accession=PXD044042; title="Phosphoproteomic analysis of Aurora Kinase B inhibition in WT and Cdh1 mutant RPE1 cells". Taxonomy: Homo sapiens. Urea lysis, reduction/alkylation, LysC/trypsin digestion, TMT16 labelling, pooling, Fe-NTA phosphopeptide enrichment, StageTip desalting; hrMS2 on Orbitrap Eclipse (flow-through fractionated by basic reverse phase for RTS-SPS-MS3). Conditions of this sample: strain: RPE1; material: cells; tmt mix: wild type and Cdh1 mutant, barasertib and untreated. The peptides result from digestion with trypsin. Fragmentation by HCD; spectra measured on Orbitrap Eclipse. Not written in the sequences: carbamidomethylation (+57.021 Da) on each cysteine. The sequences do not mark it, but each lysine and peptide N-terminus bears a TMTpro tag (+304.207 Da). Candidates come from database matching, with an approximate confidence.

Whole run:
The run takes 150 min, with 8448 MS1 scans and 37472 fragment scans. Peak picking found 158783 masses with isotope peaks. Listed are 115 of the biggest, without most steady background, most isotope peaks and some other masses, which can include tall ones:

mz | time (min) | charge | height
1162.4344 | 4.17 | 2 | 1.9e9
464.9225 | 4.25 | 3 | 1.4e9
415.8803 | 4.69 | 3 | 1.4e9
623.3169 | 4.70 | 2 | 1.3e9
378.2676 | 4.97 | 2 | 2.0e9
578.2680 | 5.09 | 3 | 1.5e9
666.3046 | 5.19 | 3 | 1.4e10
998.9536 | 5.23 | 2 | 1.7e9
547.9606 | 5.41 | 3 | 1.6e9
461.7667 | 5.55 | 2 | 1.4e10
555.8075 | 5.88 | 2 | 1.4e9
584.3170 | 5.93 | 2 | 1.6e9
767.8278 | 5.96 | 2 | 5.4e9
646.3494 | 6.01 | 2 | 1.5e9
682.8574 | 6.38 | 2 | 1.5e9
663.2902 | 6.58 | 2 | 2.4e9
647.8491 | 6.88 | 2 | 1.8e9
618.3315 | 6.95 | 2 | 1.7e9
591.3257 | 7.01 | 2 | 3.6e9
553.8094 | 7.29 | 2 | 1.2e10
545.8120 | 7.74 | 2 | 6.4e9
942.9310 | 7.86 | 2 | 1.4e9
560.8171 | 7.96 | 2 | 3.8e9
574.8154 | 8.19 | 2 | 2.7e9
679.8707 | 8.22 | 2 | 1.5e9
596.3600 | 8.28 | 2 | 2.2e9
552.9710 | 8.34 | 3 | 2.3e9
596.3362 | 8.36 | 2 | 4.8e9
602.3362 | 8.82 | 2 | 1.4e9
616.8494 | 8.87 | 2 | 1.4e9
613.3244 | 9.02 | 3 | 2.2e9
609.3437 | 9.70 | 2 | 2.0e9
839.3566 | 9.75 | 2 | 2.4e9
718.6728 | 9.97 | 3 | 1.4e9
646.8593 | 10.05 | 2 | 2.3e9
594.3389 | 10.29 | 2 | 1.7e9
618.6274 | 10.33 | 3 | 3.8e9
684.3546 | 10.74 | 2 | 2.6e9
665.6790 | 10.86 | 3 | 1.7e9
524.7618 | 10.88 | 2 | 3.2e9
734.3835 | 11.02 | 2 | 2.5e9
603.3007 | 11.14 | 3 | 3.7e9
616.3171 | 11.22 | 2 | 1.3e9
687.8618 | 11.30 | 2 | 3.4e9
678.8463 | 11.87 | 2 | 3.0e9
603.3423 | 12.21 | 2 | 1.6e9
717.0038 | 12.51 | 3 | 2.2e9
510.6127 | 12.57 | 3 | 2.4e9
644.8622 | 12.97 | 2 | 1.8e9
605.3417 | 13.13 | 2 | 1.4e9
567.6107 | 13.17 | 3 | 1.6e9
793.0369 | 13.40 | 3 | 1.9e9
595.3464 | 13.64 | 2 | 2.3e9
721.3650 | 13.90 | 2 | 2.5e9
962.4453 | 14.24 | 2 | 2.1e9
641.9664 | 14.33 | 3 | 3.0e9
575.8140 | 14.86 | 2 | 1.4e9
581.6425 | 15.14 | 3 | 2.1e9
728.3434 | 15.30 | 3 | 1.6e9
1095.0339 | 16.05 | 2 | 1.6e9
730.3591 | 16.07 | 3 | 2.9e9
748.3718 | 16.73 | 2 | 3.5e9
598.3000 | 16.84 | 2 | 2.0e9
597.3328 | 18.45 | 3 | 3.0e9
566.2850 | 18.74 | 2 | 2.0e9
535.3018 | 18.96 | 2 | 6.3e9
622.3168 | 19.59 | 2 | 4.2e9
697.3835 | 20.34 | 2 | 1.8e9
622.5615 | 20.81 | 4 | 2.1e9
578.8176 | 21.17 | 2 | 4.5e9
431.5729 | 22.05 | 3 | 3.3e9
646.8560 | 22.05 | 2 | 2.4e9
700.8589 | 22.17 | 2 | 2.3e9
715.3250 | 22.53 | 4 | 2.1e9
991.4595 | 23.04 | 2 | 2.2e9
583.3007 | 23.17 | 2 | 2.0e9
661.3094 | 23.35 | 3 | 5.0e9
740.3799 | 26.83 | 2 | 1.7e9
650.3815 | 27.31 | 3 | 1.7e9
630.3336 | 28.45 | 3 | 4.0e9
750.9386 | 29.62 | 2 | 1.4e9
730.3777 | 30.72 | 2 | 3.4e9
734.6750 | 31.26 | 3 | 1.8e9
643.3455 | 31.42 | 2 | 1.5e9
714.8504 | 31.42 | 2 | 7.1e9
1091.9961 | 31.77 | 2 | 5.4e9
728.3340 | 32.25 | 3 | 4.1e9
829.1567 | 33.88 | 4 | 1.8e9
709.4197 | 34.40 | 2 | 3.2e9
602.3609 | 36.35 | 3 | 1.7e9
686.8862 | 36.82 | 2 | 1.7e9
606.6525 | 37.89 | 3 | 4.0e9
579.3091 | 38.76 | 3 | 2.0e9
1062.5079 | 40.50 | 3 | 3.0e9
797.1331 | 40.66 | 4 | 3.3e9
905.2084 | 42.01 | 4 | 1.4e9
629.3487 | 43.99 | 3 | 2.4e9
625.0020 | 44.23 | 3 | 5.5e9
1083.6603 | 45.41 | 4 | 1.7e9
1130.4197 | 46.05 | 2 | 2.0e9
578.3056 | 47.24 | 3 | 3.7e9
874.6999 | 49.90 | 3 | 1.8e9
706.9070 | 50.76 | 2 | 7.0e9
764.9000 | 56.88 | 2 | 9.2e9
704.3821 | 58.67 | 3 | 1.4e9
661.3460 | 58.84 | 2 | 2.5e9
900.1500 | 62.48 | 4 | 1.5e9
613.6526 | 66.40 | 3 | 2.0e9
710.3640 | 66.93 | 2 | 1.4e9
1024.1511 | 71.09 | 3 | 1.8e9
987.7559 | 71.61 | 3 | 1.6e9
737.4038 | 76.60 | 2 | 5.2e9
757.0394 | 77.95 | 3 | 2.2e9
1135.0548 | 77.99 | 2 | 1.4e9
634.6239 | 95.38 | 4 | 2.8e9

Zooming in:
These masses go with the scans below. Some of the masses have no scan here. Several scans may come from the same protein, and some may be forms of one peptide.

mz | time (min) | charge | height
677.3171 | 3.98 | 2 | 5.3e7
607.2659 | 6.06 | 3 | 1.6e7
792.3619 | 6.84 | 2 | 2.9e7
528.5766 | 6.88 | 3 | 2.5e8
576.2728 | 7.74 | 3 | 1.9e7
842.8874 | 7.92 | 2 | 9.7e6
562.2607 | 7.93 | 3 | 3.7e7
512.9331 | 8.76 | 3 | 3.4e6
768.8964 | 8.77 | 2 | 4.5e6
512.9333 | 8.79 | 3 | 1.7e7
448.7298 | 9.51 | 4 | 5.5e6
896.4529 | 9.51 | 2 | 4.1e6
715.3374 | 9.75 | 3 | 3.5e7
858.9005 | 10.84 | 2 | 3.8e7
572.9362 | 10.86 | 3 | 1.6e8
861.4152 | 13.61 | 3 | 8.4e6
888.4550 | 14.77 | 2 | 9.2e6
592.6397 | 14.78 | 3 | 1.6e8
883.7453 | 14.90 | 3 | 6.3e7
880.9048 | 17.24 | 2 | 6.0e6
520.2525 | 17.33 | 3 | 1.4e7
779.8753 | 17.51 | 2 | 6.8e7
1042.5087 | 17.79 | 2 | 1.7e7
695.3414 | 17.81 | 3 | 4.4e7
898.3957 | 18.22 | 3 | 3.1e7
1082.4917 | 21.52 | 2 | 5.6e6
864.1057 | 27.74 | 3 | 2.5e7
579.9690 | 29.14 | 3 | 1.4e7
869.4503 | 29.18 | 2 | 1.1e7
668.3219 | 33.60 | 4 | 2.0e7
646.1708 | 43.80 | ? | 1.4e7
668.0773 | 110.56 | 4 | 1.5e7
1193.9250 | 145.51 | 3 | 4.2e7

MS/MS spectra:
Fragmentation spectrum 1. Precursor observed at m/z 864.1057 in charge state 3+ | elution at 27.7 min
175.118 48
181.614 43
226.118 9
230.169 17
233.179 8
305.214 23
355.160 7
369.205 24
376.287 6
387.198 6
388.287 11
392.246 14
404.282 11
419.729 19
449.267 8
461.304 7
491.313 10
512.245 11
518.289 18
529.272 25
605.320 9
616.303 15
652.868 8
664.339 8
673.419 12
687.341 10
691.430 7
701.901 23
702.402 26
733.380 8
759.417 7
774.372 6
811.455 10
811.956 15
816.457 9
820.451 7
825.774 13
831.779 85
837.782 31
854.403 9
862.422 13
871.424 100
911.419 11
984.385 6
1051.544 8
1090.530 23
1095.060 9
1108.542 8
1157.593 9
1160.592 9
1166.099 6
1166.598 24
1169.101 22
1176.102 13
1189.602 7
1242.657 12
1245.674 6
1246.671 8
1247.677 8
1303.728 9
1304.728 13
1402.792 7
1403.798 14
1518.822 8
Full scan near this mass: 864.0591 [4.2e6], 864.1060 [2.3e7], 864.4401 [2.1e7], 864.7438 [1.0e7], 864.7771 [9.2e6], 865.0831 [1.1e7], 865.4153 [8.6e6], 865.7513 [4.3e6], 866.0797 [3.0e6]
Candidate peptides:
- SGS[Phospho]SQELDVKPSASPQER (moderate)
- SGSS[Phospho]QELDVKPSASPQER (very low)
Positional isomers that this scan does not fully resolve.
From: Serine/arginine repetitive matrix protein 2 (SRRM2, Q9UQ35)
Peak labels (first sequence):
| m/z | ion |
|---|---|
| 871.424 | y8 |
| 175.118 | y1 |
| 702.402 | y10++ 13C |
| 529.272 | y4 |
| 1090.530 | b8-H3PO4 |
| 701.901 | y10++ |
| 305.214 | tag ion |
| 518.289 | b3-H3PO4 |
| 811.956 | b10-H3PO4++ 13C |
| 616.303 | y5 |
| 392.246 | b1 |
| 1304.728 | y9 13C |
| 862.422 | b6-H3PO4 |
| 512.245 | y4-NH3 |
| 811.455 | b10-H3PO4++ |
| 687.341 | y6 |
| 854.403 | y8-NH3 |
| 605.320 | b4-H3PO4 |
| 1303.728 | y9 |
| 449.267 | b2 |
| 733.380 | b5-H3PO4 |
| 1402.792 | y10 |
| 1189.602 | b9-H3PO4 |
| 759.417 | y11++ |
| 355.160 | internal-PQE |
| 774.372 | y7 |

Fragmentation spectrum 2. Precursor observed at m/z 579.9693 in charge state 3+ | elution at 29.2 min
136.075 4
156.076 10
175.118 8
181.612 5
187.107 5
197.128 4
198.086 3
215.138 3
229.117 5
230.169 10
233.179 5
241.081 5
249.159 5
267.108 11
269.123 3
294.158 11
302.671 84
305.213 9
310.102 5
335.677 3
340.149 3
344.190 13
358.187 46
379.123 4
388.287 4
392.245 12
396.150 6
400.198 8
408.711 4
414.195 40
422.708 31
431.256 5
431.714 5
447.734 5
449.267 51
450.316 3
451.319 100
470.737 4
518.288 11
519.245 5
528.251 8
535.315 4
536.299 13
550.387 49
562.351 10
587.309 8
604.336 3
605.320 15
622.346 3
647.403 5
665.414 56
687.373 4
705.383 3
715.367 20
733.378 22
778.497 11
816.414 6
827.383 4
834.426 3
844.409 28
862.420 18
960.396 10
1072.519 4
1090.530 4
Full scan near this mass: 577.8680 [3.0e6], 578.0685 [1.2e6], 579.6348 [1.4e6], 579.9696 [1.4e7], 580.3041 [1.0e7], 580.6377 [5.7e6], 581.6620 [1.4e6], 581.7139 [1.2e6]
Candidate peptides:
- SGSS[Phospho]QELDVK (very high)
From: Serine/arginine repetitive matrix protein 2 (SRRM2, Q9UQ35)
Peak labels:
| m/z | ion |
|---|---|
| 451.319 | y1 |
| 665.414 | y3 |
| 449.267 | b2 |
| 550.387 | y2 |
| 733.378 | b5-H3PO4 |
| 862.420 | b6-H3PO4 |
| 605.320 | b4-H3PO4 |
| 536.299 | b3 |
| 392.245 | b1 |
| 518.288 | b3-H2O |
| 778.497 | y4 |
| 960.396 | b6 |
| 305.213 | tag ion |
| 431.256 | b2-H2O |
| 229.117 | internal-LD |
| 647.403 | y3-H2O |
| 1090.530 | b8-H3PO4 |

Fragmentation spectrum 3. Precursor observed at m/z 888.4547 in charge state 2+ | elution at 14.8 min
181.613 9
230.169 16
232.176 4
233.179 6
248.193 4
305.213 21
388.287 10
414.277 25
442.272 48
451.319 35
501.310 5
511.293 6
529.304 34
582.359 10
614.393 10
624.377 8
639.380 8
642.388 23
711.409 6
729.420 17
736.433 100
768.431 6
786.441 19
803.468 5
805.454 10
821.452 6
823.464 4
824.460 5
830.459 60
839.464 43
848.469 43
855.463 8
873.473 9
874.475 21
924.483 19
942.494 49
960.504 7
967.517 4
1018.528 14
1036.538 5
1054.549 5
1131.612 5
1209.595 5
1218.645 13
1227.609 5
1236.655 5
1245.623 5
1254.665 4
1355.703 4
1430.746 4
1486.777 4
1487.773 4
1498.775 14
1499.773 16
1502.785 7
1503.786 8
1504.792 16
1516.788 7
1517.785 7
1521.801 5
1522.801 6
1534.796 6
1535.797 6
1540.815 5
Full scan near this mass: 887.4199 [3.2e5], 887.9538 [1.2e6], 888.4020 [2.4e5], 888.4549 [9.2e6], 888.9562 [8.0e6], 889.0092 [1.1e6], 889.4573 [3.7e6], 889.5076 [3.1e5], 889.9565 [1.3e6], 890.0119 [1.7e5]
Candidate peptides:
- HSLSGSS[Phospho]PGMK (high)
- HSLSGS[Phospho]SPGMK (very low)
Positional isomers that this scan does not fully resolve.
From: Serine/arginine repetitive matrix protein 2 (SRRM2, Q9UQ35)
Peak labels (first sequence):
| m/z | ion |
|---|---|
| 736.433 | y4 |
| 942.494 | b7-H3PO4 |
| 442.272 | b1 |
| 839.464 | prec-H3PO4++ |
| 451.319 | y1 |
| 529.304 | b2 |
| 414.277 | a1 |
| 642.388 | b3 |
| 305.213 | tag ion |
| 786.441 | b5 |
| 729.420 | b4 |
| 582.359 | y2 |
| 805.454 | y5-H3PO4 |
| 614.393 | a3 |
| 873.473 | b6 |
| 624.377 | b3-H2O |
| 639.380 | y3 |
| 855.463 | b6-H2O |
| 511.293 | b2-H2O |
| 711.409 | b4-H2O |
| 768.431 | b5-H2O |
| 1036.538 | y8-H3PO4 |
| 1236.655 | y10-H3PO4 |
| 1227.609 | b10-H3PO4 |
| 501.310 | a2 |

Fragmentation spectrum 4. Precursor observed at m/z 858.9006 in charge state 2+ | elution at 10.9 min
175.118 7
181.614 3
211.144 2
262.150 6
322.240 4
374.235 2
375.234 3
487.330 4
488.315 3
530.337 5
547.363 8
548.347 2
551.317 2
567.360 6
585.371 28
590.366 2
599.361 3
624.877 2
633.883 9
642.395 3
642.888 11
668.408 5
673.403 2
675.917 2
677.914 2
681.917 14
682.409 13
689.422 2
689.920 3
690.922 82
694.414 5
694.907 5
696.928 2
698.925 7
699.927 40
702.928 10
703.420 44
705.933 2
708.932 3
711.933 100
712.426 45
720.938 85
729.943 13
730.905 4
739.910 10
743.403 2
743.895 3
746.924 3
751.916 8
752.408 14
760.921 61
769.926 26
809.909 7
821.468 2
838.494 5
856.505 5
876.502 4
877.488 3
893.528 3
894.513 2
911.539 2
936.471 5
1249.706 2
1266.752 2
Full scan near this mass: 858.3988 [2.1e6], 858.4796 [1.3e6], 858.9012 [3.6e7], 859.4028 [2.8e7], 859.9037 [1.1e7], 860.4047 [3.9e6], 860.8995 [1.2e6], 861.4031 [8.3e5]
Candidate peptides:
- S[Phospho]RS[Phospho]RT[Phospho]PLISR (high)
From: Serine/arginine repetitive matrix protein 2 (SRRM2, Q9UQ35)
Peak labels:
| m/z | ion |
|---|---|
| 585.371 | y5 |
| 809.909 | prec-H3PO4++ |
| 175.118 | y1 |
| 262.150 | y2 |
| 567.360 | y5-H2O |
| 530.337 | b2-H3PO4 |
| 668.408 | y6-H3PO4 |
| 488.315 | y4 |
| 375.234 | y3 |

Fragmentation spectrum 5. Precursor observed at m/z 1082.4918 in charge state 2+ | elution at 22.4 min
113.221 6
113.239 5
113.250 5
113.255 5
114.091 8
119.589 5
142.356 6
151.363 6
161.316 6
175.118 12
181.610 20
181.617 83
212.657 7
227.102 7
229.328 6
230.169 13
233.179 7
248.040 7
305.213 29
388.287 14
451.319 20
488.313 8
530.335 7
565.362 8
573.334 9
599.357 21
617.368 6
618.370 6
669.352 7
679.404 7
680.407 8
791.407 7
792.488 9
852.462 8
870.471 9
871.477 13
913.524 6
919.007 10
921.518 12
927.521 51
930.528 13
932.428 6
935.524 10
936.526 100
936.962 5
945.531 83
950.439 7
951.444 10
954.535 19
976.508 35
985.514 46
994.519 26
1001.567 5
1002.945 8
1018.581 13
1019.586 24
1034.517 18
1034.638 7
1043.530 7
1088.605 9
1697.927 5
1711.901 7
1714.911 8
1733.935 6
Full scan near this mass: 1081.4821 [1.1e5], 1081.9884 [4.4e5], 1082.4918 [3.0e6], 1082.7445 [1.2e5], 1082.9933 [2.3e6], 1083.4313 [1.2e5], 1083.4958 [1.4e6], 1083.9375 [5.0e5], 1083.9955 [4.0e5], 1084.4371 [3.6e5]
Candidate peptides:
- SRS[Phospho]PS[Phospho]S[Phospho]PELNNK (low)
- S[Phospho]RSPS[Phospho]S[Phospho]PELNNK (very low)
- S[Phospho]RS[Phospho]PSS[Phospho]PELNNK (very low)
Positional isomers that this scan does not fully resolve.
From: Serine/arginine repetitive matrix protein 2 (SRRM2, Q9UQ35)
Peak labels (first sequence):
| m/z | ion |
|---|---|
| 305.213 | tag ion |
| 451.319 | y1 |
| 1018.581 | y6 |
| 792.488 | y4 |
| 565.362 | y2 |
| 530.335 | b2-H2O |
| 679.404 | y3 |
| 617.368 | b3-H3PO4 |

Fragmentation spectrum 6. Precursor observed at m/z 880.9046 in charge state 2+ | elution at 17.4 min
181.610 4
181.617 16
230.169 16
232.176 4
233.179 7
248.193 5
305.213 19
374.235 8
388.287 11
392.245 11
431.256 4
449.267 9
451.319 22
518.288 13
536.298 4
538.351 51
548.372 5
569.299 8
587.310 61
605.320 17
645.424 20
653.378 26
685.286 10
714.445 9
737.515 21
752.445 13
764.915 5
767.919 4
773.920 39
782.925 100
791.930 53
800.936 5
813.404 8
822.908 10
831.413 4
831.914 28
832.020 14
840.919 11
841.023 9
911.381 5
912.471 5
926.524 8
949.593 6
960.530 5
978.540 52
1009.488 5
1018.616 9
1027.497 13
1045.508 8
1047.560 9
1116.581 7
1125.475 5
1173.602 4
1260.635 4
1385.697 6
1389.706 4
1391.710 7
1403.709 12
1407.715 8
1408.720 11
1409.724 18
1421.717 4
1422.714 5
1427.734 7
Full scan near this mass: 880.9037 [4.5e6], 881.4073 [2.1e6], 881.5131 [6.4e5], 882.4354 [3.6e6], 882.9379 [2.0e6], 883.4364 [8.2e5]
Candidate peptides:
- SGS[Phospho]S[Phospho]PEVDSK (high)
- S[Phospho]GSS[Phospho]PEVDSK (very low)
Positional isomers that this scan does not fully resolve.
From: Serine/arginine repetitive matrix protein 2 (SRRM2, Q9UQ35)
Peak labels (first sequence):
| m/z | ion |
|---|---|
| 978.540 | y6 |
| 538.351 | y2 |
| 831.914 | prec-H3PO4++ |
| 653.378 | y3 |
| 451.319 | y1 |
| 305.213 | tag ion |
| 518.288 | b3-H3PO4 |
| 752.445 | y4 |
| 392.245 | b1 |
| 685.286 | y9++ |
| 1047.560 | y7-H3PO4 |
| 449.267 | b2 |
| 1125.475 | b8-H3PO4 |
| 960.530 | y6-H2O |
| 911.381 | b6-H3PO4 |
| 431.256 | b2-H2O |

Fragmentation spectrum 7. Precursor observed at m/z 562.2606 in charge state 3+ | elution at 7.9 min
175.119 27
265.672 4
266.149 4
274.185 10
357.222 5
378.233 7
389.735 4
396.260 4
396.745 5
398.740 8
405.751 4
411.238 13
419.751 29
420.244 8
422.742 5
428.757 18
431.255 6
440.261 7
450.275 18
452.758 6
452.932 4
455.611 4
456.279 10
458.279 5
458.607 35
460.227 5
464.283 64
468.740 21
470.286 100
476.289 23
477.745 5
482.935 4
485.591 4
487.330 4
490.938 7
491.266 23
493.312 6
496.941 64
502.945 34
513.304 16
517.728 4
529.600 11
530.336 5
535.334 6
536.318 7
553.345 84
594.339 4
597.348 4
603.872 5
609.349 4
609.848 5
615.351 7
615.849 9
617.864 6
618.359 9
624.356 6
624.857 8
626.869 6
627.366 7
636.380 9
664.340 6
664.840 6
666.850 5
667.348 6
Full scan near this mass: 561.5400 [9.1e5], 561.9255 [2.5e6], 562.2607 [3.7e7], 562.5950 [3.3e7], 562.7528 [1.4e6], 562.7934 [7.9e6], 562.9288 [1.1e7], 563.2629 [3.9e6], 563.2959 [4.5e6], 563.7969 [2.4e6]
Candidate peptides:
- S[Phospho]RS[Phospho]RT[Phospho]PPAIR (very high)
From: Serine/arginine repetitive matrix protein 2 (SRRM2, Q9UQ35)
Peak labels:
| m/z | ion |
|---|---|
| 553.345 | y5 |
| 175.119 | y1 |
| 529.600 | prec-H3PO4+++ |
| 636.380 | y6-H3PO4 |
| 536.318 | y5-NH3 |
| 396.745 | y7-H3PO4++ |
| 530.336 | b2-H3PO4 |
| 517.728 | b5-H3PO4++ |
| 265.672 | b2-H3PO4++ |

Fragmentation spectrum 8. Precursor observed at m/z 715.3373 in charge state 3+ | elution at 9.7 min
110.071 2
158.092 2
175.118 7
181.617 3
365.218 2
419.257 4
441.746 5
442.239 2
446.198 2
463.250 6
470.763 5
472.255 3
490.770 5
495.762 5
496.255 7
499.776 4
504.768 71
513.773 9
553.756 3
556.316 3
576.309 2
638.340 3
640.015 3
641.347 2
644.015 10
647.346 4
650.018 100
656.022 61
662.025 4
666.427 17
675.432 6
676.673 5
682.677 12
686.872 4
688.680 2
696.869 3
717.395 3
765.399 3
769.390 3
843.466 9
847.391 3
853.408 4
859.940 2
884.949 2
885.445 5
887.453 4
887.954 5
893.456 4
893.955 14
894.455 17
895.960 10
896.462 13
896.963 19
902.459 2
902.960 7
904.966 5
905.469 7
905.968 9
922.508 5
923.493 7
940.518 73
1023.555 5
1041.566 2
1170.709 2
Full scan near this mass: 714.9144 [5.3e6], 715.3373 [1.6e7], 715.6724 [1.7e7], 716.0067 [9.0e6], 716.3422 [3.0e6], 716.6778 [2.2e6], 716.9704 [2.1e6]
Candidate peptides:
- NHS[Phospho]GSRT[Phospho]PPVALNSSR (moderate)
- NHSGS[Phospho]RT[Phospho]PPVALNSSR (very low)
Positional isomers that this scan does not fully resolve.
From: Serine/arginine repetitive matrix protein 2 (SRRM2, Q9UQ35)
Peak labels (first sequence):
| m/z | ion |
|---|---|
| 940.518 | y9 |
| 682.677 | prec-H3PO4+++ |
| 843.466 | y8 |
| 923.493 | y9-NH3 |
| 175.118 | y1 |
| 463.250 | b6-H3PO4++ |
| 1023.555 | y10-H3PO4 |
| 470.763 | y9++ |
| 922.508 | y9-H2O |
| 647.346 | y6 |
| 419.257 | b1 |
| 556.316 | b2 |
| 553.756 | b7-H3PO4++ |
| 769.390 | b5-H3PO4 |
| 365.218 | internal-PPVA |
| 110.071 | imm. H |
| 576.309 | y5 |
| 446.198 | y4-NH3 |
| 158.092 | y1-NH3 |

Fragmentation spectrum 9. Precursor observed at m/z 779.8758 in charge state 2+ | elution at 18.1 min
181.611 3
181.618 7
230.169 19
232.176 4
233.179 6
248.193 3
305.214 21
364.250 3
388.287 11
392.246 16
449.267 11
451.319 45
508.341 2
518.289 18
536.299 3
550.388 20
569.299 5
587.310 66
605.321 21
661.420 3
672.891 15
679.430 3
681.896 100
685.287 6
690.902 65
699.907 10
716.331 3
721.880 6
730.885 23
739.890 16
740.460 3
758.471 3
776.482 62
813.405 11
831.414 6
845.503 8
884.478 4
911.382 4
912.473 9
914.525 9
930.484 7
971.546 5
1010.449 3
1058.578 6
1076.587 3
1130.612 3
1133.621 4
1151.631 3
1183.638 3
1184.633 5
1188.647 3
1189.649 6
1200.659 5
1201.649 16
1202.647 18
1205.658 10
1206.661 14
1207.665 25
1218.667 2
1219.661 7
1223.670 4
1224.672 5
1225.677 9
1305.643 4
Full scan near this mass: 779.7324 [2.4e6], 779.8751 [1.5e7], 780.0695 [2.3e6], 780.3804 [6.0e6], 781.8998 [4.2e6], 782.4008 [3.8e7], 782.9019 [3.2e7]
Candidate peptides:
- SGS[Phospho]S[Phospho]PEVK (very high)
From: Serine/arginine repetitive matrix protein 2 (SRRM2, Q9UQ35)
Peak labels:
| m/z | ion |
|---|---|
| 776.482 | y4 |
| 451.319 | y1 |
| 730.885 | prec-H3PO4++ |
| 305.214 | tag ion |
| 550.388 | y2 |
| 518.289 | b3-H3PO4 |
| 392.246 | b1 |
| 449.267 | b2 |
| 845.503 | y5-H3PO4 |
| 685.287 | b4-H3PO4 |
| 911.382 | b6-H3PO4 |
| 364.250 | a1 |
| 1010.449 | b7-H3PO4 |
| 661.420 | y3-H2O |
| 758.471 | y4-H2O |
| 679.430 | y3 |

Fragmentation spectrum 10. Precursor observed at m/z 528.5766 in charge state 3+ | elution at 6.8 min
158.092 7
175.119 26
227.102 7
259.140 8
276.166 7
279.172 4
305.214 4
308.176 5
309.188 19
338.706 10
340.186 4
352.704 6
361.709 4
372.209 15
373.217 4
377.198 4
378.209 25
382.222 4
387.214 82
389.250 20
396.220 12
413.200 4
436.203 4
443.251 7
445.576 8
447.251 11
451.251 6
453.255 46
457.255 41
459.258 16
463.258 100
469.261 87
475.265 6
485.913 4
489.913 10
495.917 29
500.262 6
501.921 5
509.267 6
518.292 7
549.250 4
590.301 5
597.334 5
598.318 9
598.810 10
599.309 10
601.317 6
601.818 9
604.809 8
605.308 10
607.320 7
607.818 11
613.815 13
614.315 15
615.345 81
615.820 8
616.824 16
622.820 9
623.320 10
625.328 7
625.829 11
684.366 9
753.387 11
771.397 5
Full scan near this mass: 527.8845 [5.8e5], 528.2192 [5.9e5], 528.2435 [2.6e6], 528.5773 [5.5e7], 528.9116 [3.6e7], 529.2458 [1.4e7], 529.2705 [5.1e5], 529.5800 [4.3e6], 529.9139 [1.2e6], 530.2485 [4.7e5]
Candidate peptides:
- S[Phospho]SRSS[Phospho]PELTR (low)
- SS[Phospho]RSS[Phospho]PELTR (low)
Positional isomers that this scan does not fully resolve.
From: Serine/arginine repetitive matrix protein 2 (SRRM2, Q9UQ35)
Peak labels (first sequence):
| m/z | ion |
|---|---|
| 615.345 | y5 |
| 495.917 | prec-H3PO4+++ |
| 175.119 | y1 |
| 389.250 | y3 |
| 309.188 | b3-H3PO4++ |
| 684.366 | y6-H3PO4 |
| 598.318 | y5-NH3 |
| 259.140 | y2-NH3 |
| 518.292 | y4 |
| 276.166 | y2 |
| 158.092 | y1-NH3 |
| 352.704 | b4-H3PO4++ |
| 771.397 | y7-H3PO4 |
| 308.176 | y5++ |
| 597.334 | y5-H2O |
| 549.250 | b7-H3PO4++ |
| 305.214 | tag ion |
| 340.186 | internal-PEL |
| 436.203 | b5-H3PO4++ |

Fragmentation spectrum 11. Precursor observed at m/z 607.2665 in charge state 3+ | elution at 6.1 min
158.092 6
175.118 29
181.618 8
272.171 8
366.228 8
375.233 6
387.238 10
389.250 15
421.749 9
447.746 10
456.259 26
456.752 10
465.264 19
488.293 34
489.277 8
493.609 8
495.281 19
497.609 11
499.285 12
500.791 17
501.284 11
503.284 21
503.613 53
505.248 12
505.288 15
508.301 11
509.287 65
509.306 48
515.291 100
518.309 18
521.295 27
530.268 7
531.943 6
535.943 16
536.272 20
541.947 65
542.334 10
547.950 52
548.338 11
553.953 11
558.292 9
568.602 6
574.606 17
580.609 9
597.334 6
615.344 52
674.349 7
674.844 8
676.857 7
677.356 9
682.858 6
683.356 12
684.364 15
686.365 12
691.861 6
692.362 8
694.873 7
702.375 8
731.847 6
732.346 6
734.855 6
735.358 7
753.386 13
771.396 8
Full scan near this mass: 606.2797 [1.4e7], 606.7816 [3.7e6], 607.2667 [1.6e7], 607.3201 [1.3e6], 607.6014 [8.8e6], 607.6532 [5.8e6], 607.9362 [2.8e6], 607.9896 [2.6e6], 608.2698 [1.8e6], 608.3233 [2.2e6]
Candidate peptides:
- RSS[Phospho]RS[Phospho]S[Phospho]PELTR (very low)
- RS[Phospho]SRS[Phospho]S[Phospho]PELTR (very low)
- RS[Phospho]S[Phospho]RSS[Phospho]PELTR (very low)
- RS[Phospho]S[Phospho]RS[Phospho]SPELTR (very low)
Positional isomers that this scan does not fully resolve.
From: Serine/arginine repetitive matrix protein 2 (SRRM2, Q9UQ35), if the peptide is right
Peak labels (first sequence):
| m/z | ion |
|---|---|
| 615.344 | y5 |
| 175.118 | y1 |
| 574.606 | prec-H3PO4+++ |
| 389.250 | y3 |
| 684.364 | y6-H3PO4 |
| 548.338 | b2 |
| 387.238 | b4-H3PO4++ |
| 597.334 | y5-H2O |
| 158.092 | y1-NH3 |

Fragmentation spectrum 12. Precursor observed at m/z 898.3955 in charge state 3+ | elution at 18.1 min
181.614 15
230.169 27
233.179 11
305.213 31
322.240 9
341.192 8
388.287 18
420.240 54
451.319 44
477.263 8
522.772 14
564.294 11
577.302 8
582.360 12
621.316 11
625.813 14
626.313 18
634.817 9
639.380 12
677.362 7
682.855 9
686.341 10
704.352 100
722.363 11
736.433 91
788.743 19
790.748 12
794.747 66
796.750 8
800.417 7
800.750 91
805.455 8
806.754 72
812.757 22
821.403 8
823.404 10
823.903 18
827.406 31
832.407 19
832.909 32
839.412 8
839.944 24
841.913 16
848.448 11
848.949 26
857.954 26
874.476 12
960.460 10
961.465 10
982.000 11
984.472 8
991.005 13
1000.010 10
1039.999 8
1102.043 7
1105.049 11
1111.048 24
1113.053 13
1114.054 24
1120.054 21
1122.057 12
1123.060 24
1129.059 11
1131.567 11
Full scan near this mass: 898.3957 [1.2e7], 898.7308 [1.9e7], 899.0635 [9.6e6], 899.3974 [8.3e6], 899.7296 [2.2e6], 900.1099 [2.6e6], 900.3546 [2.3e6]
Candidate peptides:
- DGSGTPS[Phospho]RHSLSGS[Phospho]S[Phospho]PGMK (low)
- DGSGTPS[Phospho]RHSLS[Phospho]GSS[Phospho]PGMK (very low)
- DGSGT[Phospho]PSRHSLSGS[Phospho]S[Phospho]PGMK (very low)
- DGSGT[Phospho]PSRHSLS[Phospho]GSS[Phospho]PGMK (very low)
Positional isomers that this scan does not fully resolve.
From: Serine/arginine repetitive matrix protein 2 (SRRM2, Q9UQ35)
Peak labels (first sequence):
| m/z | ion |
|---|---|
| 704.352 | b5-H2O |
| 736.433 | y4 |
| 420.240 | b1 |
| 451.319 | y1 |
| 305.213 | tag ion |
| 522.772 | b8-H3PO4++ |
| 582.360 | y2 |
| 639.380 | y3 |
| 722.363 | b5 |
| 621.316 | b4 |
| 564.294 | b3 |
| 634.817 | b10-H3PO4++ |
| 477.263 | b2 |
| 805.455 | y5-H3PO4 |

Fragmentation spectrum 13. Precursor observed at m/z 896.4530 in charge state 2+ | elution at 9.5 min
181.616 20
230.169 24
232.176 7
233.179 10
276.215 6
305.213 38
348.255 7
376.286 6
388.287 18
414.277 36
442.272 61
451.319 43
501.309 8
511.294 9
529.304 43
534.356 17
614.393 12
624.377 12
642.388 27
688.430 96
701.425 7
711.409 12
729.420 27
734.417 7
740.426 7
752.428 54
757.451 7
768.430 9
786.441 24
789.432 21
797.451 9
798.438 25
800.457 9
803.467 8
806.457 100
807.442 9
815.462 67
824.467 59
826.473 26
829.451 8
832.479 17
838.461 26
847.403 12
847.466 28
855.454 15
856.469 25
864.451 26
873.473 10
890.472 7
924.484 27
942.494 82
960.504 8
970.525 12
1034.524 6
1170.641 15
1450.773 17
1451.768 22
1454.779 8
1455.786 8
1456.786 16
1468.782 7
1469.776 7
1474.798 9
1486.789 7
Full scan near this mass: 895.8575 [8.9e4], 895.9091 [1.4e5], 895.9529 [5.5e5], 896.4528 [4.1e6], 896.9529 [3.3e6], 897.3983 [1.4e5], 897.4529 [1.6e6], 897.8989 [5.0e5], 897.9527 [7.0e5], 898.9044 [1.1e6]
Against scan 3, this peptide measures about 16.00 Da heavier. The peaks in common include scan 3's b1, b2, b3, b4, b5, b6 and y1. Shifted by that mass: that scan's y4 to 752.428.
Candidate peptides:
- HSLSGSS[Phospho]PGM[Oxidation]K (very high)
From: Serine/arginine repetitive matrix protein 2 (SRRM2, Q9UQ35)
Peak labels:
| m/z | ion |
|---|---|
| 688.430 | y4-CH4SO |
| 942.494 | b7-H3PO4 |
| 442.272 | b1 |
| 752.428 | y4 |
| 529.304 | b2 |
| 451.319 | y1 |
| 305.213 | tag ion |
| 414.277 | a1 |
| 847.466 | prec-H3PO4++ |
| 642.388 | b3 |
| 729.420 | b4 |
| 864.451 | prec-CH4SO++ |
| 786.441 | b5 |
| 534.356 | y2-CH4SO |
| 624.377 | b3-H2O |
| 614.393 | a3 |
| 711.409 | b4-H2O |
| 873.473 | b6 |
| 768.430 | b5-H2O |
| 511.294 | b2-H2O |
| 501.309 | a2 |
| 734.417 | y4-H2O |
| 701.425 | a4 |

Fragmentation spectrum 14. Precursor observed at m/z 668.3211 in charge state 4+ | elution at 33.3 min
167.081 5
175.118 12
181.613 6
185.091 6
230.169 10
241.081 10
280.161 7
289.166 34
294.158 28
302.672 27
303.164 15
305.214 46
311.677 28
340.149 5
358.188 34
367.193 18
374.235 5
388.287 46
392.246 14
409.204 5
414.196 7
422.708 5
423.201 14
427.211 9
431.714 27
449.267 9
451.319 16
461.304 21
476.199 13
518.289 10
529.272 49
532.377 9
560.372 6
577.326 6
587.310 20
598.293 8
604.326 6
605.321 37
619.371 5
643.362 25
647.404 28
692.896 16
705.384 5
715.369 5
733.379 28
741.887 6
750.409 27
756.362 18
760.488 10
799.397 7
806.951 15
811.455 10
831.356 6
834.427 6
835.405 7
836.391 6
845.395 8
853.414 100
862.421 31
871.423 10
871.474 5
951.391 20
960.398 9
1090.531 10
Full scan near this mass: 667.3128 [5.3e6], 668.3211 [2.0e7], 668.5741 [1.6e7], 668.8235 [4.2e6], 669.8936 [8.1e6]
Relative to scan 2, the neutral mass is about 932.37 Da heavier. The peaks in common include that scan's b1, b2 and b6.
Candidate peptides:
- SGS[Phospho]SQELDVKPSAS[Phospho]PQER (moderate)
- SGSS[Phospho]QELDVKPSAS[Phospho]PQER (very low)
Positional isomers that this scan does not fully resolve.
From: Serine/arginine repetitive matrix protein 2 (SRRM2, Q9UQ35)
Peak labels (first sequence):
| m/z | ion |
|---|---|
| 853.414 | y8-H3PO4 |
| 529.272 | y4 |
| 305.214 | tag ion |
| 605.321 | b4-H3PO4 |
| 862.421 | b6-H3PO4 |
| 647.404 | internal-DVK |
| 733.379 | b5-H3PO4 |
| 750.409 | y11-H3PO4++ |
| 643.362 | y9-H3PO4++ |
| 951.391 | y8 |
| 756.362 | y7-H3PO4 |
| 692.896 | y10-H3PO4++ |
| 806.951 | y12-H3PO4++ |
| 392.246 | b1 |
| 476.199 | y8++ |
| 175.118 | y1 |
| 760.488 | internal-LDVK |
| 518.289 | b3-H3PO4 |
| 1090.531 | b8-H3PO4 |
| 811.455 | b10-H3PO4++ |
| 449.267 | b2 |
| 427.211 | y8-H3PO4++ |
| 960.398 | b6 |
| 532.377 | internal-VK |
| 598.293 | y5-H3PO4 |
| 799.397 | y11++ |
| 741.887 | y10++ |
| 831.356 | b5 |
| 185.091 | internal-PS |
| 167.081 | internal-PS-H2O |
| 871.474 | y13-H3PO4++ |

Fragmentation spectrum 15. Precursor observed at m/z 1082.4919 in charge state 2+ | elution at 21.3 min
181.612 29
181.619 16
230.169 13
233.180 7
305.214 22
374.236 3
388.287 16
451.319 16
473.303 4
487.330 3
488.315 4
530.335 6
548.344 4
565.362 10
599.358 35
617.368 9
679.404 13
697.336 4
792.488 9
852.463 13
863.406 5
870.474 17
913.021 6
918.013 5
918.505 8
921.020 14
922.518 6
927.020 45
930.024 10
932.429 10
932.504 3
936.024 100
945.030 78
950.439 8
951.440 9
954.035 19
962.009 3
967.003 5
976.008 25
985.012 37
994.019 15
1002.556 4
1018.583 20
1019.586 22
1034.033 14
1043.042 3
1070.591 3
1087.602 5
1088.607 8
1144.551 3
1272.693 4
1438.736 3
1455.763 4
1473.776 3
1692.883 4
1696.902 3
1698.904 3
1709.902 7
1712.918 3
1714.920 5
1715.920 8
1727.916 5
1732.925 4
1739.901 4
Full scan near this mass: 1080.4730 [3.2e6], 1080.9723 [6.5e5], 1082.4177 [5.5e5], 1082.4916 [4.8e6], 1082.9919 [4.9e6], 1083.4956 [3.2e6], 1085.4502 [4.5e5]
Candidate peptides:
- SRS[Phospho]PS[Phospho]S[Phospho]PELNNK (low)
- S[Phospho]RSPS[Phospho]S[Phospho]PELNNK (very low)
- S[Phospho]RS[Phospho]PSS[Phospho]PELNNK (very low)
Positional isomers that this scan does not fully resolve.
From: Serine/arginine repetitive matrix protein 2 (SRRM2, Q9UQ35)
Peak labels (first sequence):
| m/z | ion |
|---|---|
| 305.214 | tag ion |
| 1019.586 | y6 13C |
| 1018.583 | y6 |
| 451.319 | y1 |
| 679.404 | y3 |
| 565.362 | y2 |
| 617.368 | b3-H3PO4 |
| 792.488 | y4 |
| 530.335 | b2-H2O |
| 1087.602 | y7-H3PO4 |
| 697.336 | b3-H2O |
| 548.344 | b2 |

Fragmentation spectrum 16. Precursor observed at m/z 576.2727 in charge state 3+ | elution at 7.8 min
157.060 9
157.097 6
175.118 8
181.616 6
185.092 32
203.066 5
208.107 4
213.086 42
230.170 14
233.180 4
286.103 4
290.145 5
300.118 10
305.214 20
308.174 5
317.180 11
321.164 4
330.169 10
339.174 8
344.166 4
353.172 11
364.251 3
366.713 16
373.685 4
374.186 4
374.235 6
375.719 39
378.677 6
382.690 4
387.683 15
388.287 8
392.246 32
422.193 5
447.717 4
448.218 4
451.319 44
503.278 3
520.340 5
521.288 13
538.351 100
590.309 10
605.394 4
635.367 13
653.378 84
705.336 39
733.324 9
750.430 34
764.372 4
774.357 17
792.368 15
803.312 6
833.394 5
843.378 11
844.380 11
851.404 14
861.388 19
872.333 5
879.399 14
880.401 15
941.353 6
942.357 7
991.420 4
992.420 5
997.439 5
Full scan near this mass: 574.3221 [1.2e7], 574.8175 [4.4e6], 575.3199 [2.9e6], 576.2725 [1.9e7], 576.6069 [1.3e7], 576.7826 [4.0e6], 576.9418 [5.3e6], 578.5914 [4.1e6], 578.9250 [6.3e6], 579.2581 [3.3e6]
Candidate peptides:
- SES[Phospho]DSSPDSK (very high)
From: Serine/arginine repetitive matrix protein 2 (SRRM2, Q9UQ35)
Peak labels:
| m/z | ion |
|---|---|
| 538.351 | y2 |
| 653.378 | y3 |
| 451.319 | y1 |
| 213.086 | internal-PD |
| 705.336 | b4-H3PO4 |
| 375.719 | y4++ |
| 750.430 | y4 |
| 185.092 | internal-SP |
| 392.246 | b1 |
| 305.214 | tag ion |
| 366.713 | y4-H2O++ |
| 792.368 | b5-H3PO4 |
| 880.401 | b6-H3PO4 13C |
| 879.399 | b6-H3PO4 |
| 635.367 | y3-H2O |
| 521.288 | b2 |
| 300.118 | internal-SPD |
| 590.309 | b3-H3PO4 |
| 803.312 | b4 |
| 157.097 | internal-SP-CO |
| 872.333 | b5-H2O |
| 520.340 | y2-H2O |
| 203.066 | internal-DS |
| 364.251 | a1 |
| 503.278 | b2-H2O |

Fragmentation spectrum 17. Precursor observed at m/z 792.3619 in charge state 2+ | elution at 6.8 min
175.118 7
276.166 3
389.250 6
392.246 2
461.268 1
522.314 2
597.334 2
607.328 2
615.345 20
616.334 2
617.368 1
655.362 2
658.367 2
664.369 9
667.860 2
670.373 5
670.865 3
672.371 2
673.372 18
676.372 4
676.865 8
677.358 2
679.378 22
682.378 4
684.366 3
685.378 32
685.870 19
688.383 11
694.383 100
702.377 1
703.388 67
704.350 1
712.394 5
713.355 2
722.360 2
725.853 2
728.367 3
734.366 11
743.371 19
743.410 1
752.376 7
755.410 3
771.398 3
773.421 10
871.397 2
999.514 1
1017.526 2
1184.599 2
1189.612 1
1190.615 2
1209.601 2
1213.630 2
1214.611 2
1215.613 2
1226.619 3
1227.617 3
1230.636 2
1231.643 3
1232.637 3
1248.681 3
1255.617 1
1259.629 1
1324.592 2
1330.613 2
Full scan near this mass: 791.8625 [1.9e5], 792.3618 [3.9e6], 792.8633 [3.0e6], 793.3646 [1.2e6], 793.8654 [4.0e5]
Candidate peptides:
- SS[Phospho]RSS[Phospho]PELTR (low)
- SS[Phospho]RS[Phospho]SPELTR (very low)
- S[Phospho]SRSS[Phospho]PELTR (very low)
Positional isomers that this scan does not fully resolve.
From: Serine/arginine repetitive matrix protein 2 (SRRM2, Q9UQ35)
Peak labels (first sequence):
| m/z | ion |
|---|---|
| 615.345 | y5 |
| 743.371 | prec-H3PO4++ |
| 175.118 | y1 |
| 389.250 | y3 |
| 276.166 | y2 |
| 684.366 | y6-H3PO4 |
| 771.398 | y7-H3PO4 |
| 597.334 | y5-H2O |
| 871.397 | b5-H3PO4 |
| 392.246 | b1 |
| 461.268 | b2-H3PO4 |
| 617.368 | b3-H3PO4 |

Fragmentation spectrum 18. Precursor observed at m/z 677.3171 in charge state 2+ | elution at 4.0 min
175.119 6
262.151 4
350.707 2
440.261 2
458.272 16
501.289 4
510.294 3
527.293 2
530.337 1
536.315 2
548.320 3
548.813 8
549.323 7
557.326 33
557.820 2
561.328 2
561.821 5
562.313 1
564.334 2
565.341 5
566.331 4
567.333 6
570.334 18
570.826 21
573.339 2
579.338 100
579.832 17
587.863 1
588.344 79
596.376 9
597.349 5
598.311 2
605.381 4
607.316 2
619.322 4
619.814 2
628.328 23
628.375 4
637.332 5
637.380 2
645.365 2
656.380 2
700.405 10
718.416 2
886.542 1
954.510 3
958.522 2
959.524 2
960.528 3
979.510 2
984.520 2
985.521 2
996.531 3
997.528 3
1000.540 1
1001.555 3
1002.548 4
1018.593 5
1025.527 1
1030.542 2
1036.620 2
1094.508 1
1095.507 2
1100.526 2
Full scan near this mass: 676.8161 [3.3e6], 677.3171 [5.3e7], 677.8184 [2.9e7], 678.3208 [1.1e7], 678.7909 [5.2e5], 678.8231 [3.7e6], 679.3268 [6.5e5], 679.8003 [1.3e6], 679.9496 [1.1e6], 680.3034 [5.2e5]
Candidate peptides:
- S[Phospho]RTS[Phospho]PVSR (moderate)
- SRT[Phospho]S[Phospho]PVSR (very low)
Positional isomers that this scan does not fully resolve.
From: Serine/arginine repetitive matrix protein 2 (SRRM2, Q9UQ35)
Peak labels (first sequence):
| m/z | ion |
|---|---|
| 628.328 | prec-H3PO4++ |
| 458.272 | y4 |
| 175.119 | y1 |
| 262.151 | y2 |
| 527.293 | y5-H3PO4 |
| 440.261 | y4-H2O |
| 530.337 | b2-H3PO4 |

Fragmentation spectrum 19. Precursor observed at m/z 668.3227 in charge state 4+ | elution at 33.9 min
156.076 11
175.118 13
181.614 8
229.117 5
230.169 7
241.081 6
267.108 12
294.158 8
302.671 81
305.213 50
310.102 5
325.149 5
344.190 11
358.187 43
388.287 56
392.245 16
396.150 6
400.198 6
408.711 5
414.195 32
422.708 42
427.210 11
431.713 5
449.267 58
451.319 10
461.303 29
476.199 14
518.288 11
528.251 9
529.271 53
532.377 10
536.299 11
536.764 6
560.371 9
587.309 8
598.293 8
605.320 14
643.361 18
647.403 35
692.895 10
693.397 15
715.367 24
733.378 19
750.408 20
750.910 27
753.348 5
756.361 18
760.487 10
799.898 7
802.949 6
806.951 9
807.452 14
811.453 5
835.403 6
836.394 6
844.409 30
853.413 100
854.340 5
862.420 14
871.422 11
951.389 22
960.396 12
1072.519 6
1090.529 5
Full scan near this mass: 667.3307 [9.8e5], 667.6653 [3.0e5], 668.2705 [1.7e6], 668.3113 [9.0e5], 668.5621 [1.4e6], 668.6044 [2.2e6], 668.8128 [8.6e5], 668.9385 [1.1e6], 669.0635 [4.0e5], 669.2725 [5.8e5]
Relative to scan 2, this peptide measures about 932.38 Da heavier. The peaks in common include scan 2's b1, b2, b3 and b6.
Candidate peptides:
- SGSS[Phospho]QELDVKPSAS[Phospho]PQER (high)
- SGS[Phospho]SQELDVKPSAS[Phospho]PQER (very low)
Positional isomers that this scan does not fully resolve.
From: Serine/arginine repetitive matrix protein 2 (SRRM2, Q9UQ35)
Peak labels (first sequence):
| m/z | ion |
|---|---|
| 853.413 | y8-H3PO4 |
| 449.267 | b2 |
| 529.271 | y4 |
| 305.213 | tag ion |
| 647.403 | internal-DVK |
| 750.910 | y11-H3PO4++ 13C |
| 951.389 | y8 |
| 750.408 | y11-H3PO4++ |
| 733.378 | b5-H3PO4 |
| 643.361 | y9-H3PO4++ |
| 756.361 | y7-H3PO4 |
| 392.245 | b1 |
| 693.397 | y10-H3PO4++ 13C |
| 862.420 | b6-H3PO4 |
| 476.199 | y8++ |
| 605.320 | b4-H3PO4 |
| 807.452 | y12-H3PO4++ 13C |
| 175.118 | y1 |
| 960.396 | b6 |
| 427.210 | y8-H3PO4++ |
| 518.288 | b3-H2O |
| 536.299 | b3 |
| 532.377 | internal-VK |
| 692.895 | y10-H3PO4++ |
| 760.487 | internal-LDVK |
| 806.951 | y12-H3PO4++ |
| 598.293 | y5-H3PO4 |
| 229.117 | internal-LD |
| 854.340 | y7 |
| 811.453 | b10-H3PO4++ |
| 1090.529 | b8-H3PO4 |

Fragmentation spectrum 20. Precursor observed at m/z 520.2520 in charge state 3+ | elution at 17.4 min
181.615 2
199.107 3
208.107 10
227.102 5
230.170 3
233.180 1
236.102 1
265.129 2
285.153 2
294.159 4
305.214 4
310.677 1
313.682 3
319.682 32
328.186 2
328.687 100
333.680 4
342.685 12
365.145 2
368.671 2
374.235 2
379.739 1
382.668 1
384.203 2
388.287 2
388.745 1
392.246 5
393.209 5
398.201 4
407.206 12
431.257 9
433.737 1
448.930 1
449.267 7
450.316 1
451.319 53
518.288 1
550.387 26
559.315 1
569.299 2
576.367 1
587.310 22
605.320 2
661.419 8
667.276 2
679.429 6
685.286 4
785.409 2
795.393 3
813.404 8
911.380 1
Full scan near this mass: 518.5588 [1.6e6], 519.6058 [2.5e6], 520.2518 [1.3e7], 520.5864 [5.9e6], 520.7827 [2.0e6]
Same neutral mass as scan 9, in a different charge state. Recurring here: scan 9's b1, b2, y1, y2 and y3.
Candidate peptides:
- SGS[Phospho]S[Phospho]PEVK (very high)
From: Serine/arginine repetitive matrix protein 2 (SRRM2, Q9UQ35)
Peak labels:
| m/z | ion |
|---|---|
| 451.319 | y1 |
| 550.387 | y2 |
| 431.257 | b2-H2O |
| 661.419 | y3-H2O |
| 449.267 | b2 |
| 679.429 | y3 |
| 392.246 | b1 |
| 305.214 | tag ion |
| 685.286 | b4-H3PO4 |
| 518.288 | b3-H3PO4 |
| 911.380 | b6-H3PO4 |
| 379.739 | y4-H2O++ |
| 388.745 | y4++ |

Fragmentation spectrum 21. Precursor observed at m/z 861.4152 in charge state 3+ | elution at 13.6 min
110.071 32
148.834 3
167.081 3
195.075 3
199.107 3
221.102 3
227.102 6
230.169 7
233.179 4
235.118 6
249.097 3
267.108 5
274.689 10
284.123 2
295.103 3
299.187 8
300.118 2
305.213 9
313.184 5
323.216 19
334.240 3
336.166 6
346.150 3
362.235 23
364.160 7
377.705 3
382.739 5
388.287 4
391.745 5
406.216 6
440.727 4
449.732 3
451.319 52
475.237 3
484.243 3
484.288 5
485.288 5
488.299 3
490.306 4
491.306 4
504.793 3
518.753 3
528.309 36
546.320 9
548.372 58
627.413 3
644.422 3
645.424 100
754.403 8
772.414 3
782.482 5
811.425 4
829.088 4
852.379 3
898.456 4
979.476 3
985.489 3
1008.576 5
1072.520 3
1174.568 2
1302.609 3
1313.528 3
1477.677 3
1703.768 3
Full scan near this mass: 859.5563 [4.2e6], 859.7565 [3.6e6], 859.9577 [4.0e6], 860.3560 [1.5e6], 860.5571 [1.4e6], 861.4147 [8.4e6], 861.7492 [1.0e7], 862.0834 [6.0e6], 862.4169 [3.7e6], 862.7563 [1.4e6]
Candidate peptides:
- GPS[Phospho]PEGSSSTESSPEHPPK (very high)
From: Serine/arginine repetitive matrix protein 2 (SRRM2, Q9UQ35)
Peak labels:
| m/z | ion |
|---|---|
| 645.424 | y3 |
| 548.372 | y2 |
| 451.319 | y1 |
| 528.309 | b3-H3PO4 |
| 110.071 | imm. H |
| 362.235 | b1 |
| 323.216 | y3++ |
| 274.689 | y2++ |
| 305.213 | tag ion |
| 754.403 | b5-H3PO4 |
| 364.160 | internal-PEH |
| 235.118 | internal-HP |
| 227.102 | internal-PE |
| 1008.576 | y6 |
| 267.108 | internal-EH |
| 782.482 | y4 |
| 391.745 | y4++ |
| 898.456 | b7-H3PO4 |
| 811.425 | b6-H3PO4 |
| 627.413 | y3-H2O |
| 852.379 | b5 |
| 199.107 | internal-PE-CO |
| 346.150 | internal-PEH-H2O |
| 1072.520 | b9-H3PO4 |
| 334.240 | a1 |
| 985.489 | b8-H3PO4 |
| 249.097 | internal-EH-H2O |
| 1302.609 | b11-H3PO4 |
| 504.793 | y6++ |
| 284.123 | internal-PEG |

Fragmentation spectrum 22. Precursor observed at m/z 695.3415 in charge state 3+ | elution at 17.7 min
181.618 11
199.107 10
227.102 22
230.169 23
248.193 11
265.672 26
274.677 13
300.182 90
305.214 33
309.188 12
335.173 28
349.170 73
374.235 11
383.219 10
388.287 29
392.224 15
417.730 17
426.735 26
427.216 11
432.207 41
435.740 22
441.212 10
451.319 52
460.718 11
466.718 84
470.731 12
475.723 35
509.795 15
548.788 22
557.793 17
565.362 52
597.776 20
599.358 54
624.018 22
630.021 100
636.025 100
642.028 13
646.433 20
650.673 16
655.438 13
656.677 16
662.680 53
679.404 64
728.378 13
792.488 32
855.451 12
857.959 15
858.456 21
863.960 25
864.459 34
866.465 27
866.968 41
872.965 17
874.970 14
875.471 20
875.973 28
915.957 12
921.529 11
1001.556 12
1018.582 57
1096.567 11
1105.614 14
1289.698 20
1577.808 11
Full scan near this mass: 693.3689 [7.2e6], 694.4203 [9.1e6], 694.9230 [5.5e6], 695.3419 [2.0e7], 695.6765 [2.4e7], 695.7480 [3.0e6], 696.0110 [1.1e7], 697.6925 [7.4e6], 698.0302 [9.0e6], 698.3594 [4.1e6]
Candidate peptides:
- S[Phospho]RS[Phospho]PSSPELNNK (high)
From: Serine/arginine repetitive matrix protein 2 (SRRM2, Q9UQ35)
Peak labels:
| m/z | ion |
|---|---|
| 349.170 | b3-H3PO4++ |
| 679.404 | y3 |
| 1018.582 | y6 |
| 662.680 | prec-H3PO4+++ |
| 451.319 | y1 |
| 565.362 | y2 |
| 305.214 | tag ion |
| 792.488 | y4 |
| 265.672 | b2-H3PO4++ |
| 597.776 | b8-H3PO4++ |
| 1289.698 | y9 |
| 509.795 | y6++ |
| 1105.614 | y7 |
| 1001.556 | y6-NH3 |
| 921.529 | y5 |
| 427.216 | internal-SPEL |
| 441.212 | b5-H3PO4++ |

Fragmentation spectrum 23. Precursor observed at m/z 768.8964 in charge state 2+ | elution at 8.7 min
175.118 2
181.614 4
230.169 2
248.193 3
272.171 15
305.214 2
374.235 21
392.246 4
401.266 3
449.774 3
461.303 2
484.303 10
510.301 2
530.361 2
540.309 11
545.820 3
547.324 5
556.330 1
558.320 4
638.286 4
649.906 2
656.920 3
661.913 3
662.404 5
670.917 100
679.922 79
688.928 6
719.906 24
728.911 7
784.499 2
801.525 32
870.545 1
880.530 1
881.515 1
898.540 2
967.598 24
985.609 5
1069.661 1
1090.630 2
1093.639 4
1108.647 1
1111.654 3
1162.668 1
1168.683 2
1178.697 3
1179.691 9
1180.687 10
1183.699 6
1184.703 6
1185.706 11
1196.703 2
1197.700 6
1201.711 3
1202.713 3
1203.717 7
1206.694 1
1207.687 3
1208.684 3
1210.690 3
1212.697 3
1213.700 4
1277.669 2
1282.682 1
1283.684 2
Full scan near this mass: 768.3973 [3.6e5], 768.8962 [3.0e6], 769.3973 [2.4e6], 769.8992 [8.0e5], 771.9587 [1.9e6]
Candidate peptides:
- S[Phospho]PS[Phospho]PKPR (very high)
From: Serine/arginine repetitive matrix protein 2 (SRRM2, Q9UQ35)
Peak labels:
| m/z | ion |
|---|---|
| 801.525 | y4 |
| 719.906 | prec-H3PO4++ |
| 967.598 | y6-H3PO4 |
| 272.171 | y2 |
| 484.303 | y6-H3PO4++ |
| 638.286 | b3-H3PO4 |
| 401.266 | y4++ |
| 305.214 | tag ion |
| 175.118 | y1 |
| 784.499 | y4-NH3 |
| 870.545 | y5-H3PO4 |

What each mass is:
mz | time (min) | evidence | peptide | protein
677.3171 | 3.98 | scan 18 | S[Phospho]RTS[Phospho]PVSR (site uncertain) | SRRM2
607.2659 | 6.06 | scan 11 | RSS[Phospho]RS[Phospho]S[Phospho]PELTR (only a guess) | SRRM2, if the peptide is right
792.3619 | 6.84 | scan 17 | SS[Phospho]RSS[Phospho]PELTR (site uncertain) | SRRM2
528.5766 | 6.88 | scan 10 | S[Phospho]SRSS[Phospho]PELTR (site uncertain) | SRRM2
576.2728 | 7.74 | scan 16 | SES[Phospho]DSSPDSK | SRRM2
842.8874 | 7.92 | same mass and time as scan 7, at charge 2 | S[Phospho]RS[Phospho]RT[Phospho]PPAIR | SRRM2
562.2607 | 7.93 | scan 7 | S[Phospho]RS[Phospho]RT[Phospho]PPAIR | SRRM2
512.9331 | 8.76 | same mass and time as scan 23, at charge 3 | S[Phospho]PS[Phospho]PKPR | SRRM2
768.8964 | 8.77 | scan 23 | S[Phospho]PS[Phospho]PKPR | SRRM2
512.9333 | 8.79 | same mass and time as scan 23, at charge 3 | S[Phospho]PS[Phospho]PKPR | SRRM2
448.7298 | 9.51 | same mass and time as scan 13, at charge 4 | HSLSGSS[Phospho]PGM[Oxidation]K | SRRM2
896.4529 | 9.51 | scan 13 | HSLSGSS[Phospho]PGM[Oxidation]K | SRRM2
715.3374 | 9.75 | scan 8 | NHS[Phospho]GSRT[Phospho]PPVALNSSR (site uncertain) | SRRM2
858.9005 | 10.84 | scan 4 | S[Phospho]RS[Phospho]RT[Phospho]PLISR | SRRM2
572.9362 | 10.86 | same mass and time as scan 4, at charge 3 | S[Phospho]RS[Phospho]RT[Phospho]PLISR | SRRM2
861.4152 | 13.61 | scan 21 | GPS[Phospho]PEGSSSTESSPEHPPK | SRRM2
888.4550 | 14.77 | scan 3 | HSLSGSS[Phospho]PGMK (site uncertain) | SRRM2
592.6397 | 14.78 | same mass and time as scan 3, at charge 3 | HSLSGSS[Phospho]PGMK (site uncertain) | SRRM2
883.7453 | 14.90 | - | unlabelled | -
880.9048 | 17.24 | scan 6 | SGS[Phospho]S[Phospho]PEVDSK (site uncertain) | SRRM2
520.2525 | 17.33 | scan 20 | SGS[Phospho]S[Phospho]PEVK | SRRM2
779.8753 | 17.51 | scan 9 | SGS[Phospho]S[Phospho]PEVK | SRRM2
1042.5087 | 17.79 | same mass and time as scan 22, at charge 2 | S[Phospho]RS[Phospho]PSSPELNNK | SRRM2
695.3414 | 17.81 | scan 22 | S[Phospho]RS[Phospho]PSSPELNNK | SRRM2
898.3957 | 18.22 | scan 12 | DGSGTPS[Phospho]RHSLSGS[Phospho]S[Phospho]PGMK (site uncertain) | SRRM2
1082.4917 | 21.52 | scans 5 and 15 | SRS[Phospho]PS[Phospho]S[Phospho]PELNNK (site uncertain) | SRRM2
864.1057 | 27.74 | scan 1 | SGS[Phospho]SQELDVKPSASPQER (site uncertain) | SRRM2
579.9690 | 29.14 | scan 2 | SGSS[Phospho]QELDVK | SRRM2
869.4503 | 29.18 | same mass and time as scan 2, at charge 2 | SGSS[Phospho]QELDVK | SRRM2
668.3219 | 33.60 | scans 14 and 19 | SGSS[Phospho]QELDVKPSAS[Phospho]PQER (site uncertain) | SRRM2
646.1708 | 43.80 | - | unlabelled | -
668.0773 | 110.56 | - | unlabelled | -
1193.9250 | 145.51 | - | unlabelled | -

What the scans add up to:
- Scans 1, 2, 3, 4, 5, 6, 7, 8, 9, 10, 12, 13, 14, 15, 16, 17, 18, 19, 20, 21, 22 and 23: 15 peptides of Serine/arginine repetitive matrix protein 2 (SRRM2, Q9UQ35). These scans cover residues 1449-1467, 1497-1508, 1539-1566, 1579-1588, 1598-1605, 1646-1664, 1690-1699, 1762-1768, 1876-1885, 1890-1897, 2018-2027 and 2098-2113 of its 2752 residues. Scan 11 may belong here too.